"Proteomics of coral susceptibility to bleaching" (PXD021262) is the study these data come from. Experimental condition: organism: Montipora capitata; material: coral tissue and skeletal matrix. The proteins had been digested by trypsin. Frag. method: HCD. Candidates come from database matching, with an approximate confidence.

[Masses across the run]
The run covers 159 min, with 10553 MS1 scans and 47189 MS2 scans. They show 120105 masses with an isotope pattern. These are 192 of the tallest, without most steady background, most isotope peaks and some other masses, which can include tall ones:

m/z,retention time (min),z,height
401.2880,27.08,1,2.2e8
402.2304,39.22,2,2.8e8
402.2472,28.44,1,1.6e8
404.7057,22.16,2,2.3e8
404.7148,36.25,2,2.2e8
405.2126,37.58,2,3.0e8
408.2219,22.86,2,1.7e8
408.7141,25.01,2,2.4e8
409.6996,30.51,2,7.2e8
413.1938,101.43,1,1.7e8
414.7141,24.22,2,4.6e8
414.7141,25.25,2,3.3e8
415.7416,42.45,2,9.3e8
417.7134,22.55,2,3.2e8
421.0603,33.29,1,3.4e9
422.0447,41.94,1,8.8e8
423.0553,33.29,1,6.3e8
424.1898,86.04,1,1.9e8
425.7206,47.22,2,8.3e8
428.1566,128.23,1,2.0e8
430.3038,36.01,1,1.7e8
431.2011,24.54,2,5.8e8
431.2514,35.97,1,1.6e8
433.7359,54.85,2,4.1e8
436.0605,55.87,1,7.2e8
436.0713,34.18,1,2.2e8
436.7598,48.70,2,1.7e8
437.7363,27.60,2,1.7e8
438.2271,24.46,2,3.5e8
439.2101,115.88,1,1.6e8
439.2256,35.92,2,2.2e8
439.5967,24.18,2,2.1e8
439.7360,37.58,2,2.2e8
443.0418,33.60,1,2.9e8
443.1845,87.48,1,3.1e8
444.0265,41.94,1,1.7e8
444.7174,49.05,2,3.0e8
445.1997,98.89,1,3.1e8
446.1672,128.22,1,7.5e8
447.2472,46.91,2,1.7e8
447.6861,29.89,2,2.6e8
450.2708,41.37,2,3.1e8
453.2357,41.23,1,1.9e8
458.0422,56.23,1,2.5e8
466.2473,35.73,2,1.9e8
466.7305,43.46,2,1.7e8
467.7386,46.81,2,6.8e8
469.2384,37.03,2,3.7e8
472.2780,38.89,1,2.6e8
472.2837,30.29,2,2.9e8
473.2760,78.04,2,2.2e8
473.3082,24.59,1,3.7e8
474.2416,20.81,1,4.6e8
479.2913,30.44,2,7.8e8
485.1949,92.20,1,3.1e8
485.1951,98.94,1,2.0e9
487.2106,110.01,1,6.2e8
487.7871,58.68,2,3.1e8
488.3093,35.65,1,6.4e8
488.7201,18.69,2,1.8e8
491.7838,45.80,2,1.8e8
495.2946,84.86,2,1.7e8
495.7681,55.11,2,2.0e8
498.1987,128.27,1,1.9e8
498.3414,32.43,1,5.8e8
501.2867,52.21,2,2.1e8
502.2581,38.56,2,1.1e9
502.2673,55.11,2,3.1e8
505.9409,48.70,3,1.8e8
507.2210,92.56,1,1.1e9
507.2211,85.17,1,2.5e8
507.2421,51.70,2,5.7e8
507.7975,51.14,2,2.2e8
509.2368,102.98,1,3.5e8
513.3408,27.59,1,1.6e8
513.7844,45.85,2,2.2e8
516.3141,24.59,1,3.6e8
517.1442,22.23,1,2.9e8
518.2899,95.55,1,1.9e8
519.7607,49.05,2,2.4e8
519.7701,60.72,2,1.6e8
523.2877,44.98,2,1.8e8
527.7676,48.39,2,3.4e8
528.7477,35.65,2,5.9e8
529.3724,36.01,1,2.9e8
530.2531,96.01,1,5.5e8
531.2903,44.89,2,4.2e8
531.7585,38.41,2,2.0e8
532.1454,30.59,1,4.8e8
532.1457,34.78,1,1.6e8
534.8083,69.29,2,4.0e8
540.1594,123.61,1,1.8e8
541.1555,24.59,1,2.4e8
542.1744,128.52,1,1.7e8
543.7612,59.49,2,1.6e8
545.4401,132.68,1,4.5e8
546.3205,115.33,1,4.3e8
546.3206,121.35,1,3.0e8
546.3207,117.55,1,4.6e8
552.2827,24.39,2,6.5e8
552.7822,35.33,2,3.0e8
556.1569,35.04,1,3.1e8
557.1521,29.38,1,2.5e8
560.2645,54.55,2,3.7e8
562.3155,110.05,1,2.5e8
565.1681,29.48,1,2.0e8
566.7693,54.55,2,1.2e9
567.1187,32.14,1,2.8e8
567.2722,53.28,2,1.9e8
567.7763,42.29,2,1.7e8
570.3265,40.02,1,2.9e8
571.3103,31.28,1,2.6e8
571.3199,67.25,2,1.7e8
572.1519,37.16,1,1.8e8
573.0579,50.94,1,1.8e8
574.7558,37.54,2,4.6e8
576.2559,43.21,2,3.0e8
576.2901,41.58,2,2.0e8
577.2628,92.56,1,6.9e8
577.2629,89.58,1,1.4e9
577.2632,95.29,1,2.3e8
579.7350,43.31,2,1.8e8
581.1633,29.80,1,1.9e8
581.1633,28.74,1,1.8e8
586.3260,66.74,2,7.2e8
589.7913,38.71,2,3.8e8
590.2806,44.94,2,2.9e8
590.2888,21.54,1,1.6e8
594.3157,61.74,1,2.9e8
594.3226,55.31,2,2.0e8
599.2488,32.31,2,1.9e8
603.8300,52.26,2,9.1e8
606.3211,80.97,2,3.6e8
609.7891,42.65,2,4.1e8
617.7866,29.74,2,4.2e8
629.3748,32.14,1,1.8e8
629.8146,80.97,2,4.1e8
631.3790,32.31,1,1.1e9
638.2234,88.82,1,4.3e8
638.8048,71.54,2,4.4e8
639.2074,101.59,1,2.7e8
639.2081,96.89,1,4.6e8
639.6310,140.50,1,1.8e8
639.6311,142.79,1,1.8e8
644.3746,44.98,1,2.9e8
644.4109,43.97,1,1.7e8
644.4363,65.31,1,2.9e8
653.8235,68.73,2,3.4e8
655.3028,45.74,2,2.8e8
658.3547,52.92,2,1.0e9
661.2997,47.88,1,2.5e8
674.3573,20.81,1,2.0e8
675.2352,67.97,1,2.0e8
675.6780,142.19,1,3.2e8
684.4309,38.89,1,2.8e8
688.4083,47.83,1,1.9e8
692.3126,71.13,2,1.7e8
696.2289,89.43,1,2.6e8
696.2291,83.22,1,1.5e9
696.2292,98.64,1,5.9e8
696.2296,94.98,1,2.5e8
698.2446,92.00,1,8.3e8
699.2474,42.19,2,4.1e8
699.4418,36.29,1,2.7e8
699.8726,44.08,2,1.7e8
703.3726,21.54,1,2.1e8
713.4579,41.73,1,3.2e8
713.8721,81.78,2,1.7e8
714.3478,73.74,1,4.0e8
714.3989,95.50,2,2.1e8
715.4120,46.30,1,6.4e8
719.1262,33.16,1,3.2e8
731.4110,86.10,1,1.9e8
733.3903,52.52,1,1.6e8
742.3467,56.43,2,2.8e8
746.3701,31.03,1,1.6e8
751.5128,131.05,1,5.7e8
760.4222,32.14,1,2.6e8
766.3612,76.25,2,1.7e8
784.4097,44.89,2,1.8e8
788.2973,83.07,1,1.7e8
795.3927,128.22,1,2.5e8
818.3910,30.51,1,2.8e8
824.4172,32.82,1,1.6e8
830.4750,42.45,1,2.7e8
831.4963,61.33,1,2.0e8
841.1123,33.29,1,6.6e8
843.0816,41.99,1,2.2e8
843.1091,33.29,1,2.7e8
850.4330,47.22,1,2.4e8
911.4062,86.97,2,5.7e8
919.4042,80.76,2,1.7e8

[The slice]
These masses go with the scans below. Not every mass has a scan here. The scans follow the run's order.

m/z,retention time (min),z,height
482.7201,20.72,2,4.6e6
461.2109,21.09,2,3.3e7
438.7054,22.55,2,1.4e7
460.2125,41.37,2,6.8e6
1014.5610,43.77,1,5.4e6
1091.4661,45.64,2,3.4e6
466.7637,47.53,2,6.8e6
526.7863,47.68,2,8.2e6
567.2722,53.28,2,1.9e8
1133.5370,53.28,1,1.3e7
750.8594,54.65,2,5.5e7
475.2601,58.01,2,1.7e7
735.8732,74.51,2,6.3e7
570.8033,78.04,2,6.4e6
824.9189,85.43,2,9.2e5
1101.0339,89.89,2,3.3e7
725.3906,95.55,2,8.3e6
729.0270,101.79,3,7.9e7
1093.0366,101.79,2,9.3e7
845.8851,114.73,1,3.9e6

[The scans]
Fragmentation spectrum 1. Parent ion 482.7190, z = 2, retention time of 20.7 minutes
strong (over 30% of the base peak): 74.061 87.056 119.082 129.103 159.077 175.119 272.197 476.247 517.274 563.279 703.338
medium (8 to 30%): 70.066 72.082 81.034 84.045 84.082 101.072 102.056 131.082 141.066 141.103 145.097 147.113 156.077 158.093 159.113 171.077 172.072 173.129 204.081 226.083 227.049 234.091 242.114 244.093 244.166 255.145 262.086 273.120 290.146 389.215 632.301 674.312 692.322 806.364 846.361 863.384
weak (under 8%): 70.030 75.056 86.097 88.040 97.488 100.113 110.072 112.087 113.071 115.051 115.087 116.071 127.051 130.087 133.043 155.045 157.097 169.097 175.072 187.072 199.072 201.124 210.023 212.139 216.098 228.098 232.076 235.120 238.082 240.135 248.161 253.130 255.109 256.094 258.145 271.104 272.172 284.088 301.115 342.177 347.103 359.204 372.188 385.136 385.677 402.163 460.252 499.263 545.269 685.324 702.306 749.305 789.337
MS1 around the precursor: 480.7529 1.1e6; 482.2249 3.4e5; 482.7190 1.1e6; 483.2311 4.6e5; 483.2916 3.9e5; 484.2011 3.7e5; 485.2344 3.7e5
Likeliest peptide: TGNESSVDR
Probability correct: 90%
Fragment ions: 74.061 -> a1, 563.279 -> y5, 175.119 -> y1, 87.056 -> immonium N, 159.077 -> b2, 476.247 -> y4, 692.322 -> y6, 131.082 -> a2, 273.120 -> b3, 84.045 -> immonium E-H2O, 72.082 -> immonium V, 290.146 -> y2, 674.312 -> y6-H2O, 863.384 -> y8, 806.364 -> y7, 389.215 -> y3, 846.361 -> y8-NH3, 158.093 -> y1-NH3, 102.056 -> immonium E, 141.066 -> b2-H2O, 112.087 -> immonium R-NH3, 88.040 -> immonium D, 256.094 -> b3-NH3, 789.337 -> y7-NH3, 255.109 -> b3-H2O, 545.269 -> y5-H2O, 372.188 -> y3-NH3, 402.163 -> b4, 385.136 -> b4-NH3, 301.115 -> int. GNE

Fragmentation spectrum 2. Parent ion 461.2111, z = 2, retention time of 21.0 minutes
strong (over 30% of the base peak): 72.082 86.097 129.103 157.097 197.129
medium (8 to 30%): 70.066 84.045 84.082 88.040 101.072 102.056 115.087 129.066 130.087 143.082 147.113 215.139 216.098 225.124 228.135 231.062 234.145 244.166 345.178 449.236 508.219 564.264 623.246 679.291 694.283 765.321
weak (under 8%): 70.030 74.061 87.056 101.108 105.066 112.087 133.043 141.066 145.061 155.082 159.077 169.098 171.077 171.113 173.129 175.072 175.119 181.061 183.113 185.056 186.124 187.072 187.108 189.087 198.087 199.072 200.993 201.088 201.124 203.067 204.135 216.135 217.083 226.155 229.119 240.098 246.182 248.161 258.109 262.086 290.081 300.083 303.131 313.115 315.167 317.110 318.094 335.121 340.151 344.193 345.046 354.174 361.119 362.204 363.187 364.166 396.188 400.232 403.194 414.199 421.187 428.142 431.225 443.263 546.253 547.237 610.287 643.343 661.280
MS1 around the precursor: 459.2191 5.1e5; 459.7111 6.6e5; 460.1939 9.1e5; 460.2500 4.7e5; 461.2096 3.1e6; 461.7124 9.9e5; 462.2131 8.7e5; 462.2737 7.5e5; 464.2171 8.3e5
Likeliest peptide: GVAADSGC[+57.0215]GK
Probability correct: 99%
Fragment ions: 129.103 -> a2, 157.097 -> b2, 72.082 -> immonium V, 147.113 -> y1, 84.082 -> immonium K-NH3, 508.219 -> y5, 623.246 -> y6, 88.040 -> immonium D, 228.135 -> b3, 765.321 -> y8, 130.087 -> y1-NH3, 694.283 -> y7, 204.135 -> y2, 133.043 -> immonium C(cam), 421.187 -> y4, 364.166 -> y3, 186.124 -> y2-H2O, 101.108 -> immonium K, 258.109 -> int. AAD, 187.108 -> y2-NH3, 396.188 -> b5-H2O, 414.199 -> b5

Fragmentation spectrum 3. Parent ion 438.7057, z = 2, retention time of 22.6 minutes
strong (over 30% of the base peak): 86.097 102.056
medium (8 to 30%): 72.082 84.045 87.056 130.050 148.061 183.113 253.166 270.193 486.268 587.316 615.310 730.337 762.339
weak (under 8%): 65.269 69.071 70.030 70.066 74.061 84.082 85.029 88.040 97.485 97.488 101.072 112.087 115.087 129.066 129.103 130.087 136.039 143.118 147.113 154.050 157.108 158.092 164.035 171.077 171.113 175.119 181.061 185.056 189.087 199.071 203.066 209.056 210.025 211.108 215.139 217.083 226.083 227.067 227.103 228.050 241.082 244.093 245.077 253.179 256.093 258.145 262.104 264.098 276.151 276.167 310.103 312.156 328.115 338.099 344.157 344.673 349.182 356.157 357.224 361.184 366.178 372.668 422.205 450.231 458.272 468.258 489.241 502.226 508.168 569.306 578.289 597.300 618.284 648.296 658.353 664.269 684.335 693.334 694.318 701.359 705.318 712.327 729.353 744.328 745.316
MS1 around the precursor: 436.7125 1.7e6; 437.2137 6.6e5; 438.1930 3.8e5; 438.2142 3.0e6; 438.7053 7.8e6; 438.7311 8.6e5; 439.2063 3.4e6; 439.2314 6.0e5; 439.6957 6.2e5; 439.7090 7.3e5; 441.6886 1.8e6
Likeliest peptide: LRSEENE
Probability correct: 70%
Other contenders: none of these, 30%
Fragment ions: 86.097 -> immonium L/I, 102.056 -> immonium E, 84.045 -> immonium E-H2O, 148.061 -> y1, 253.166 -> b2-NH3, 486.268 -> b4, 130.050 -> y1-H2O, 615.310 -> b5, 87.056 -> immonium N, 587.316 -> a5, 270.193 -> b2, 458.272 -> a4, 245.077 -> y2-NH3, 729.353 -> b6, 357.224 -> b3, 597.300 -> b5-H2O, 112.087 -> immonium R-NH3, 701.359 -> a6, 745.316 -> y6-H2O, 502.226 -> int. RSEE, 712.327 -> b6-NH3, 468.258 -> b4-H2O, 244.093 -> y2-H2O, 262.104 -> y2

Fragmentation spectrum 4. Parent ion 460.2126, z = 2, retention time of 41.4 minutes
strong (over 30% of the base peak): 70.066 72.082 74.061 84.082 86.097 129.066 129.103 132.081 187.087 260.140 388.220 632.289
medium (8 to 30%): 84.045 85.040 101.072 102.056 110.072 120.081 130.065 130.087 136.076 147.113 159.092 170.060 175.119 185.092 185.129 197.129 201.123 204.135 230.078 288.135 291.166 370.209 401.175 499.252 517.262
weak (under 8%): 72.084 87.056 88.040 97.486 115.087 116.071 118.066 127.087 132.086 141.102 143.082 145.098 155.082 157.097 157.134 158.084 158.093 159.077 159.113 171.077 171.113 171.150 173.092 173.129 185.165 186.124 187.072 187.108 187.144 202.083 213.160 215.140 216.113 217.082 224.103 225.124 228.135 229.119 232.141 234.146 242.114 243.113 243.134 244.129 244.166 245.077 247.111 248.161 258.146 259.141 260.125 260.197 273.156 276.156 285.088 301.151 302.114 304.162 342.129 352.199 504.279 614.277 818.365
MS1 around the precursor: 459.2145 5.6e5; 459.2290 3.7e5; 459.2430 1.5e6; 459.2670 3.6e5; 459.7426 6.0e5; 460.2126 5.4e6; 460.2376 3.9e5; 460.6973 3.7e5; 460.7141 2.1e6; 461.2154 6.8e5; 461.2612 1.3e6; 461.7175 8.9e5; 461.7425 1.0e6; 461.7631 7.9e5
Likeliest peptide: TWDEPSGK
Probability correct: 99%
Fragment ions: 388.220 -> y4, 260.140 -> a2, 129.103 -> y1-H2O, 74.061 -> a1, 84.082 -> immonium K-NH3, 632.289 -> y6, 70.066 -> immonium P, 159.092 -> immonium W, 204.135 -> y2, 147.113 -> y1, 291.166 -> y3, 84.045 -> immonium E-H2O, 499.252 -> y5-H2O, 288.135 -> b2, 130.087 -> y1-NH3, 370.209 -> y4-H2O, 102.056 -> immonium E, 517.262 -> y5, 401.175 -> y7-NH3++, 186.124 -> y2-H2O, 242.114 -> int. PSG, 273.156 -> y3-H2O, 187.108 -> y2-NH3, 224.103 -> int. PSG-H2O, 614.277 -> y6-H2O, 88.040 -> immonium D, 342.129 -> int. DEP, 818.365 -> y7

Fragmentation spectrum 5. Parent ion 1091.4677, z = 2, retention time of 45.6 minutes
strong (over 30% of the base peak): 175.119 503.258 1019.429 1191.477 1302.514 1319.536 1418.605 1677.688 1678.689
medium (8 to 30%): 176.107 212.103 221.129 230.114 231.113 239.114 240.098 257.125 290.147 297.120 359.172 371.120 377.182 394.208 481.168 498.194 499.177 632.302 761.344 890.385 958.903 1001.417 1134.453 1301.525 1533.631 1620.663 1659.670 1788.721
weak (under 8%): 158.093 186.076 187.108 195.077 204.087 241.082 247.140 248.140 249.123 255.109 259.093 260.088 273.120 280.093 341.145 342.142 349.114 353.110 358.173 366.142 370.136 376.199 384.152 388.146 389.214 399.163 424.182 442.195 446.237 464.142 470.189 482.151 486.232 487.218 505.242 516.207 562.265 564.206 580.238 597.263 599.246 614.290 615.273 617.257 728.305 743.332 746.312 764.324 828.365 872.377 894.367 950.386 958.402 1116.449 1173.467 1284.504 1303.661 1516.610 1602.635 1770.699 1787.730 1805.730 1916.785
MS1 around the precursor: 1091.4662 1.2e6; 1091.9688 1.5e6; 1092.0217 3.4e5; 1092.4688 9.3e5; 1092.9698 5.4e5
Likeliest peptide: not identified

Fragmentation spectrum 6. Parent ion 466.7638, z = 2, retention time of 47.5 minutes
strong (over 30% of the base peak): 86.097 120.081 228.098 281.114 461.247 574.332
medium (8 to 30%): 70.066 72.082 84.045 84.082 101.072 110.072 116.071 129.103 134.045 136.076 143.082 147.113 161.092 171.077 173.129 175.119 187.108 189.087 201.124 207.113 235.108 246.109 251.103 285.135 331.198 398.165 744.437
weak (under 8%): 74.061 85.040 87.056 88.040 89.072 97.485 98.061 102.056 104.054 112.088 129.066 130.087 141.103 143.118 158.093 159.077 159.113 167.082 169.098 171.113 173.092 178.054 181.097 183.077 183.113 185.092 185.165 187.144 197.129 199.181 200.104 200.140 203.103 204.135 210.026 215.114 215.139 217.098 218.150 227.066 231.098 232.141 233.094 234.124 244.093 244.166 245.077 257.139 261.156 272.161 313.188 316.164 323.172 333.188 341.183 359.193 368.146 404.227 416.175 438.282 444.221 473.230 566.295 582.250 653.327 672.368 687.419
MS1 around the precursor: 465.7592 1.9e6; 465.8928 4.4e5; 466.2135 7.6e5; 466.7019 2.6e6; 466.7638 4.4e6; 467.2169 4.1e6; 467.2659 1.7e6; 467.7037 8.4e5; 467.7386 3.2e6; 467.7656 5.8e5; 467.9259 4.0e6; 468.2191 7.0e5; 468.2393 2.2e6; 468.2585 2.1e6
Likeliest peptide: STGLIGATGR
Probability correct: 99%
Fragment ions: 86.097 -> immonium L/I, 461.247 -> y5, 574.332 -> y6, 228.098 -> b3-H2O, 744.437 -> y8, 175.119 -> y1, 246.109 -> b3, 171.077 -> b2-H2O, 161.092 -> a2, 189.087 -> b2, 331.198 -> a4, 74.061 -> immonium T, 359.193 -> b4, 316.164 -> y3-NH3, 158.093 -> y1-NH3, 404.227 -> y4, 687.419 -> y7, 444.221 -> y5-NH3, 112.088 -> immonium R-NH3, 341.183 -> b4-H2O, 215.114 -> y2-NH3, 232.141 -> y2, 333.188 -> y3, 272.161 -> int. TGL

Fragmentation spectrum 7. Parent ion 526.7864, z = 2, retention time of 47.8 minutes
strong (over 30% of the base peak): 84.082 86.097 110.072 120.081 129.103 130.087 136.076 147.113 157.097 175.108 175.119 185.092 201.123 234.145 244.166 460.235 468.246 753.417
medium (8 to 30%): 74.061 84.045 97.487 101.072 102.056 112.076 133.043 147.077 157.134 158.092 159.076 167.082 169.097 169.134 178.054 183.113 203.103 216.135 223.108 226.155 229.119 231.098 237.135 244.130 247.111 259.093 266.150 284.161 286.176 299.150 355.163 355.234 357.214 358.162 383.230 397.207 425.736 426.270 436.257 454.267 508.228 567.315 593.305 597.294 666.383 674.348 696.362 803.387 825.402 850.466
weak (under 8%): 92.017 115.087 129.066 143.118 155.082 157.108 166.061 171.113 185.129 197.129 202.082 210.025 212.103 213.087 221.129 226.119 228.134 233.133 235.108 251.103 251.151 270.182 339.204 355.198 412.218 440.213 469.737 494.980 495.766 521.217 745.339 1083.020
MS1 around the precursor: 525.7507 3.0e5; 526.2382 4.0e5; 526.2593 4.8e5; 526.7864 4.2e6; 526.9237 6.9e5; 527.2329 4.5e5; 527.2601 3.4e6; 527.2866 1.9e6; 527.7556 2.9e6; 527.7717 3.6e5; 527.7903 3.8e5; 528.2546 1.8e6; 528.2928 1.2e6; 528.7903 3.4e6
Likeliest peptide: TTPSVVAYSK
Probability correct: 99%
Fragment ions: 129.103 -> y1-H2O, 130.087 -> y1-NH3, 175.108 -> a2, 136.076 -> immonium Y, 753.417 -> y7, 147.113 -> y1, 468.246 -> y4, 84.082 -> immonium K-NH3, 185.092 -> b2-H2O, 234.145 -> y2, 397.207 -> y3, 284.161 -> y5++, 425.736 -> y8++, 203.103 -> b2, 74.061 -> a1, 567.315 -> y5, 666.383 -> y6, 850.466 -> y8, 454.267 -> int. PSVVA, 383.230 -> int. PSVV, 216.135 -> y2-H2O, 357.214 -> int. SVVA, 286.176 -> int. SVV, 270.182 -> int. VVA

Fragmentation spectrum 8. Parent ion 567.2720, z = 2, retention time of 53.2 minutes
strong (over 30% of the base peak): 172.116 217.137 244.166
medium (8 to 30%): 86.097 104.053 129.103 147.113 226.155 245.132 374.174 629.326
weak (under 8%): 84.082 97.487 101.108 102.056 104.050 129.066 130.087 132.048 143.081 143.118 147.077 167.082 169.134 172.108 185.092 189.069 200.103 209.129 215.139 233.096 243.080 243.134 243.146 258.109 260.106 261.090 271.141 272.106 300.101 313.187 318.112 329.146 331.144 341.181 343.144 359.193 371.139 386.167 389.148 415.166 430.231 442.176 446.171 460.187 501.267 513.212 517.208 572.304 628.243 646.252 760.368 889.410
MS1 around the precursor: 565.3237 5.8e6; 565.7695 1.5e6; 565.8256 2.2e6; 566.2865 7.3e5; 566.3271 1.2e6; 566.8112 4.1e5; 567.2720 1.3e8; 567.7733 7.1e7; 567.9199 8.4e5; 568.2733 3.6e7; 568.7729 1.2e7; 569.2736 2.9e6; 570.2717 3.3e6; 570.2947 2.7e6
Likeliest peptide: MIEMGAAADPK
Probability correct: 99%
Fragment ions: 217.137 -> a2, 244.166 -> y2, 104.053 -> immonium M, 245.132 -> b2, 86.097 -> immonium L/I, 226.155 -> y2-H2O, 629.326 -> y7, 129.103 -> y1-H2O, 374.174 -> b3, 147.113 -> y1, 889.410 -> y9, 760.368 -> y8, 243.134 -> int. IE, 501.267 -> y5, 84.082 -> immonium K-NH3, 258.109 -> int. AAD, 359.193 -> y3, 260.106 -> int. MGA, 389.148 -> int. EMGA, 300.101 -> int. EMG-H2O, 430.231 -> y4, 200.103 -> int. GAA, 233.096 -> int. EM-CO, 271.141 -> int. GAAA, 572.304 -> y6, 215.139 -> int. IE-CO, 130.087 -> y1-NH3, 102.056 -> immonium E, 331.144 -> int. MGAA, 243.080 -> int. EM-H2O, 129.066 -> int. GA, 329.146 -> int. AAAD, 318.112 -> int. EMG, 101.108 -> immonium K, 341.181 -> y3-H2O, 189.069 -> int. MG, 261.090 -> int. EM, 143.081 -> int. AA

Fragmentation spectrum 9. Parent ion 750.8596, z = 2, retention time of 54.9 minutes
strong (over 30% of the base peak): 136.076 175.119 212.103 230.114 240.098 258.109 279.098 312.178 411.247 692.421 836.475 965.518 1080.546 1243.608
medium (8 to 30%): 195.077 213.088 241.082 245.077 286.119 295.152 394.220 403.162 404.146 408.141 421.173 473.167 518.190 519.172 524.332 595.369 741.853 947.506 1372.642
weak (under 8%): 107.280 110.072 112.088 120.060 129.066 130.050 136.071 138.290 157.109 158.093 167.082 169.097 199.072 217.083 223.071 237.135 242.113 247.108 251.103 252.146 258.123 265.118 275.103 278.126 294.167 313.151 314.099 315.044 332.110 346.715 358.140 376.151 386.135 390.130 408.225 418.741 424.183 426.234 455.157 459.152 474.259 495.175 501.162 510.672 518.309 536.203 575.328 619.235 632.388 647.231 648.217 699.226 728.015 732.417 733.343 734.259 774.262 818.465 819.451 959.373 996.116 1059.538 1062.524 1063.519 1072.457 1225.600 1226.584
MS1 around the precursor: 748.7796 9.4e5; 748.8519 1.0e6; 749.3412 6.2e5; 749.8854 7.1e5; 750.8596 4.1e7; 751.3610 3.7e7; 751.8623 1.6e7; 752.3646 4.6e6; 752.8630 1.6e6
Likeliest peptide: no reliable match

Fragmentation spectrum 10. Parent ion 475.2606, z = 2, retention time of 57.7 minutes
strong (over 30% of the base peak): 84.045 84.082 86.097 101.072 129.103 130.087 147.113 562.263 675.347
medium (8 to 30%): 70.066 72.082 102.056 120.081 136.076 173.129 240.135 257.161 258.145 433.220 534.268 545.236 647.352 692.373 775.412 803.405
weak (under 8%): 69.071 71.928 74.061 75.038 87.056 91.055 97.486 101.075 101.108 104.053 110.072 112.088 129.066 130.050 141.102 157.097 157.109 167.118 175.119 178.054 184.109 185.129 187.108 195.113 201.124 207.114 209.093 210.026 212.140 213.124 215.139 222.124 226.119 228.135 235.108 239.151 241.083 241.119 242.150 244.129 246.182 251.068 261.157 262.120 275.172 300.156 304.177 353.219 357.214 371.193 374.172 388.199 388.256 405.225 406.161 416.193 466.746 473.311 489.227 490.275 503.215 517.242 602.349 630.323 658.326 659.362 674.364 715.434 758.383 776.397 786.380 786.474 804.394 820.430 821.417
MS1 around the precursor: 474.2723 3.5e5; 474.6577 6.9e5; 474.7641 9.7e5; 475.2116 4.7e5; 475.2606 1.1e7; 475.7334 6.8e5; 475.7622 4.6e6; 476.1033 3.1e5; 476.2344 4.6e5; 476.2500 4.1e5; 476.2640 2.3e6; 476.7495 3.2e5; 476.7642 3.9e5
Likeliest peptide: RFEELQK
Probability correct: 65%
Other contenders: none of these, 35%
Fragment ions: 562.263 -> b4, 86.097 -> immonium L/I, 129.103 -> y1-H2O, 84.082 -> immonium K-NH3, 101.072 -> immonium Q, 84.045 -> immonium E-H2O, 130.087 -> y1-NH3, 147.113 -> y1, 675.347 -> b5, 647.352 -> a5, 258.145 -> y2-NH3, 534.268 -> a4, 433.220 -> b3, 102.056 -> immonium E, 257.161 -> y2-H2O, 120.081 -> immonium F, 803.405 -> b6, 775.412 -> a6, 545.236 -> b4-NH3, 466.746 -> p-NH3++, 275.172 -> y2, 112.088 -> immonium R-NH3, 304.177 -> b2, 242.150 -> int. LQ, 405.225 -> a3, 101.108 -> immonium K, 658.326 -> b5-NH3, 416.193 -> b3-NH3, 786.380 -> b6-NH3, 406.161 -> int. FEE, 388.199 -> y6-H2O++, 388.256 -> y3, 371.193 -> int. ELQ

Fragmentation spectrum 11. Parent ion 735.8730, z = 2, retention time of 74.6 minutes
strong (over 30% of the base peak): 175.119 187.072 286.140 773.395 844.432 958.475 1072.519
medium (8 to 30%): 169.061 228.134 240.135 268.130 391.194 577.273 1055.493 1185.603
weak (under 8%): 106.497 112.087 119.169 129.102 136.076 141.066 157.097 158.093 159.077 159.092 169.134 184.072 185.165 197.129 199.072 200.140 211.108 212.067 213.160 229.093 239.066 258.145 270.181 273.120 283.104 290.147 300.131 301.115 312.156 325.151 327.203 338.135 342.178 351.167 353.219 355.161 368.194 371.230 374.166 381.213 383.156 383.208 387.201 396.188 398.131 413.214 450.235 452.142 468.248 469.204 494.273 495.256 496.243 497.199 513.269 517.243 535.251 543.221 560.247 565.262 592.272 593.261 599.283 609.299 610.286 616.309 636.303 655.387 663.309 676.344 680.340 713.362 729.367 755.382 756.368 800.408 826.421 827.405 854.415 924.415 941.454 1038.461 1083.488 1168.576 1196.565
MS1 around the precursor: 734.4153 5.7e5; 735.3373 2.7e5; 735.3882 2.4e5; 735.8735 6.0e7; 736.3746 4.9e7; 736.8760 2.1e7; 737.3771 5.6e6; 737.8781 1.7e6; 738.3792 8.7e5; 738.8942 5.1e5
Likeliest peptide: no reliable match

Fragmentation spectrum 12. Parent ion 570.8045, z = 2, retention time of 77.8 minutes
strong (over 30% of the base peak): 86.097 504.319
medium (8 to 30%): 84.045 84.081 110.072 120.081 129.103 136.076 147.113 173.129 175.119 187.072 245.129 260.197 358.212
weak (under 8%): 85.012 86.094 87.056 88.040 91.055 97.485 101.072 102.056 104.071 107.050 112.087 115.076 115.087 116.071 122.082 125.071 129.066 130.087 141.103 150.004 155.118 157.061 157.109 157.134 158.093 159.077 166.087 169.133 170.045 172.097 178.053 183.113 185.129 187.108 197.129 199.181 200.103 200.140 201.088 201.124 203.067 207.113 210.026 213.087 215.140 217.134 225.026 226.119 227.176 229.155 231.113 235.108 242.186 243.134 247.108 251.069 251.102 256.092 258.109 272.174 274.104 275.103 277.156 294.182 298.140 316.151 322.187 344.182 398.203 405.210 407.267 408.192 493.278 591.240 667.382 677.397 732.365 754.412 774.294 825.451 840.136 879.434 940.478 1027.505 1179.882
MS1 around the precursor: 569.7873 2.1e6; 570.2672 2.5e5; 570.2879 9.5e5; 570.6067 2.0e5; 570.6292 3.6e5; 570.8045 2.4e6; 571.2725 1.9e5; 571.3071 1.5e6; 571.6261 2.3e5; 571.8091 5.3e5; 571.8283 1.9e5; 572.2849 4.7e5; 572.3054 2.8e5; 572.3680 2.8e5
Likeliest peptide: LSDASYPFIK
Probability correct: 70%
Other contenders: LSDASYPFLK, 30%
I/L variants: identical fragment masses.
Fragment ions (top candidate): 86.097 -> immonium L/I, 504.319 -> y4, 129.103 -> y1-H2O, 136.076 -> immonium Y, 120.081 -> immonium F, 173.129 -> a2, 245.129 -> int. PF, 84.081 -> immonium K-NH3, 187.072 -> int. DA, 147.113 -> y1, 260.197 -> y2, 358.212 -> int. PFI, 201.124 -> b2, 159.077 -> int. AS, 130.087 -> y1-NH3, 667.382 -> y5, 298.140 -> b3-H2O, 217.134 -> int. PF-CO, 754.412 -> y6, 183.113 -> b2-H2O, 825.451 -> y7, 940.478 -> y8, 88.040 -> immonium D, 1027.505 -> y9, 408.192 -> int. YPF, 316.151 -> b3, 203.067 -> int. SD, 407.267 -> y3, 274.104 -> int. SDA, 256.092 -> int. SDA-H2O, 251.102 -> int. SY, 242.186 -> y2-H2O

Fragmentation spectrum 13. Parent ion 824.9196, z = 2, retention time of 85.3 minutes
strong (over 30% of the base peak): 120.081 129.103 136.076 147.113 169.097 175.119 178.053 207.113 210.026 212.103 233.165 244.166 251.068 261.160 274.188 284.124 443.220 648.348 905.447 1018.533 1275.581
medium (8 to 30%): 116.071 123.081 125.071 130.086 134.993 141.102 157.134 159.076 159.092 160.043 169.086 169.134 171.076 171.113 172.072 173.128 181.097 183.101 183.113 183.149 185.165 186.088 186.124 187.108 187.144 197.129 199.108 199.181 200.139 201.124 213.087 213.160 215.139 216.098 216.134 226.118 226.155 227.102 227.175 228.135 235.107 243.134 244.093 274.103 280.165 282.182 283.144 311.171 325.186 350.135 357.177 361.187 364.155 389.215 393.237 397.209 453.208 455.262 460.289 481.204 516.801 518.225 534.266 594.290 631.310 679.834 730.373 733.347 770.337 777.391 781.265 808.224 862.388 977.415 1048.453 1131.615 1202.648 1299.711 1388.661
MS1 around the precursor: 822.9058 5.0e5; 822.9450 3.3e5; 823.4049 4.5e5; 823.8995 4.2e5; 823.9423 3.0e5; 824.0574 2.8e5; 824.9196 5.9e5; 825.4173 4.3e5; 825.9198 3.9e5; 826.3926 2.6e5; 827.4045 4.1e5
Likeliest peptide: SFDPAILQEPNVYR
Probability correct: 99%
Fragment ions: 120.081 -> immonium F, 1018.533 -> y8, 136.076 -> immonium Y, 175.119 -> y1, 905.447 -> y7, 648.348 -> y5, 207.113 -> a2, 284.124 -> int. DPA, 282.182 -> int. PAI, 1131.615 -> y9, 777.391 -> y6, 1299.711 -> y11, 235.107 -> b2, 534.266 -> y4-NH3, 350.135 -> b3, 631.310 -> b6, 518.225 -> b5, 1202.648 -> y10, 311.171 -> int. PNV, 397.209 -> int. DPAI

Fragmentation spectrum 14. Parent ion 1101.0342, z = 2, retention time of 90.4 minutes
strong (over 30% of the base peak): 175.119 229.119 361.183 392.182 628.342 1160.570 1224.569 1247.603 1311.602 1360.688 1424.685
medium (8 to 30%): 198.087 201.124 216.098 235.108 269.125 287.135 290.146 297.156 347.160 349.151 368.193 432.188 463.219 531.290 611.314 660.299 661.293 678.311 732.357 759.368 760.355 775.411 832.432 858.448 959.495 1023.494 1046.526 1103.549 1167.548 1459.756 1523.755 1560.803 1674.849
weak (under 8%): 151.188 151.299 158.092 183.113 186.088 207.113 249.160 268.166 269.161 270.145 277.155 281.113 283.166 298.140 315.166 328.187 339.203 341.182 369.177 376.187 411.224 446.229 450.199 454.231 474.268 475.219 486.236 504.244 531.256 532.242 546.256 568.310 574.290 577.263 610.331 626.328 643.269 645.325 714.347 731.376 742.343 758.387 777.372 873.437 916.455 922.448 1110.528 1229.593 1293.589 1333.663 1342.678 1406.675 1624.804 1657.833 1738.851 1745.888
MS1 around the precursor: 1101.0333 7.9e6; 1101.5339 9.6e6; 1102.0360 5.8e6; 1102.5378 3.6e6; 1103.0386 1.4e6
Likeliest peptide: unidentified

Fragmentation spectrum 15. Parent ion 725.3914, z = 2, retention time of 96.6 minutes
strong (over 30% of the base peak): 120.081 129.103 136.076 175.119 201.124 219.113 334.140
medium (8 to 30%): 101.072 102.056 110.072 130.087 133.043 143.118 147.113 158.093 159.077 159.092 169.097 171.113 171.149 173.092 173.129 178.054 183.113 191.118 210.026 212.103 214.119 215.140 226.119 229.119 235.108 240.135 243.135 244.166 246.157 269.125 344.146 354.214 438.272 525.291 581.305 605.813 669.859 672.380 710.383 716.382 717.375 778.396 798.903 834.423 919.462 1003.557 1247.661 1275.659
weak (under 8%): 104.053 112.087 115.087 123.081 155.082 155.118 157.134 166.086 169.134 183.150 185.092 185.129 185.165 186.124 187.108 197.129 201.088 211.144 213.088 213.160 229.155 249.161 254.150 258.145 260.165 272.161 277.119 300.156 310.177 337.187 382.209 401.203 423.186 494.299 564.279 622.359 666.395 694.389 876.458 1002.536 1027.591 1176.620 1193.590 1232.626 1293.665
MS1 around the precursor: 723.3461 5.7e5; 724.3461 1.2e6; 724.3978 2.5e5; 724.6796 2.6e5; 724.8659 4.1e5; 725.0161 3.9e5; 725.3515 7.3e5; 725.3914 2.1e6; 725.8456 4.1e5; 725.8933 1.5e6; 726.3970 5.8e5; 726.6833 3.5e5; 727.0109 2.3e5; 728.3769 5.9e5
Likeliest peptide: not identified

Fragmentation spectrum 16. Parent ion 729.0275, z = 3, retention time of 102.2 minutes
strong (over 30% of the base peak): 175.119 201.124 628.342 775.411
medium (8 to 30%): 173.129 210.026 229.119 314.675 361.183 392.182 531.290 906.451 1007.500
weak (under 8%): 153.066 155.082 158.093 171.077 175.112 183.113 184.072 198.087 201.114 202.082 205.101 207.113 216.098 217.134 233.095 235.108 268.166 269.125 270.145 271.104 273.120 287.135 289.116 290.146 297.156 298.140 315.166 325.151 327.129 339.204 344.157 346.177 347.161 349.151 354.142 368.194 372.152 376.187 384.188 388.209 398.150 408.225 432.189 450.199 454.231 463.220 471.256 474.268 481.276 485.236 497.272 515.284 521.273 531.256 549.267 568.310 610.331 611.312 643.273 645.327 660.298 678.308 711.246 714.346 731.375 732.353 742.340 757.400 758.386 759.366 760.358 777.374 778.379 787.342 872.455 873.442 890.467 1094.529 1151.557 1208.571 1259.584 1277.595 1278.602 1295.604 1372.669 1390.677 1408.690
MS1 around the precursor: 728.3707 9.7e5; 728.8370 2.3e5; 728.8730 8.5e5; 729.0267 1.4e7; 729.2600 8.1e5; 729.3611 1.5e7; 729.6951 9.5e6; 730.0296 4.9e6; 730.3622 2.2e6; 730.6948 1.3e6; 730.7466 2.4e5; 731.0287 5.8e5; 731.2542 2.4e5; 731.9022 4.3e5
Likeliest peptide: DLYANTVLSGGSTMFPGIADR
Probability correct: 99%
Fragment ions: 628.342 -> y6, 201.124 -> a2, 775.411 -> y7, 175.119 -> y1, 531.290 -> y5, 314.675 -> y6++, 906.451 -> y8, 229.119 -> b2, 392.182 -> b3, 361.183 -> y3, 1007.500 -> y9, 155.082 -> int. PG, 1295.604 -> y13, 611.312 -> y6-NH3, 660.298 -> b6-H2O, 269.125 -> int. ANT-H2O, 454.231 -> int. PGIAD, 759.366 -> b7-H2O, 198.087 -> int. NT-H2O, 287.135 -> int. ANT, 1208.571 -> y12, 1408.690 -> y14, 1151.557 -> y11, 760.358 -> b7-NH3, 678.308 -> b6, 216.098 -> int. NT, 290.146 -> y2, 474.268 -> y4, 873.442 -> b8-NH3, 297.156 -> int. NTV-H2O, 268.166 -> int. PGI, 349.151 -> int. YAN, 344.157 -> y3-NH3, 339.204 -> int. PGIA, 235.108 -> int. YA, 207.113 -> int. YA-CO, 388.209 -> y7++, 1390.677 -> y14-H2O, 463.220 -> b4, 205.101 -> int. TM-CO, 1094.529 -> y10, 202.082 -> int. SGG, 450.199 -> int. YANT, 890.467 -> b8, 1278.602 -> y13-H2O iso1, 315.166 -> int. NTV, 610.331 -> y6-H2O, 1277.595 -> y13-H2O, 233.095 -> int. TM, 758.386 -> y7-NH3, 273.120 -> y2-NH3, 158.093 -> y1-NH3, 757.400 -> y7-H2O, 184.072 -> int. SGG-H2O, 777.374 -> b7, 872.455 -> b8-H2O, 289.116 -> int. SGGS

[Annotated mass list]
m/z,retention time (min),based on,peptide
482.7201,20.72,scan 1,TGNESSVDR
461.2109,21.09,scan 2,GVAADSGC[+57.0215]GK
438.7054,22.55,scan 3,LRSEENE (uncertain)
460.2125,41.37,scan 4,TWDEPSGK
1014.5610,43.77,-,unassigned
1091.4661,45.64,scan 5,unassigned
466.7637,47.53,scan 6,STGLIGATGR
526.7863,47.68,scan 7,TTPSVVAYSK
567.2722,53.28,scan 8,MIEMGAAADPK
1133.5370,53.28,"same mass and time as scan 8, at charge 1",MIEMGAAADPK
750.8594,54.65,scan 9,unassigned
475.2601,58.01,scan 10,RFEELQK (uncertain)
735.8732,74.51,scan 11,unassigned
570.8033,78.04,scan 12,LSDASYPFIK (I or L uncertain)
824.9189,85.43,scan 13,SFDPAILQEPNVYR
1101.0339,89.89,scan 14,unassigned
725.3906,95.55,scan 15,unassigned
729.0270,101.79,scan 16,DLYANTVLSGGSTMFPGIADR
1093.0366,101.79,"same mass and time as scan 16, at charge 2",DLYANTVLSGGSTMFPGIADR
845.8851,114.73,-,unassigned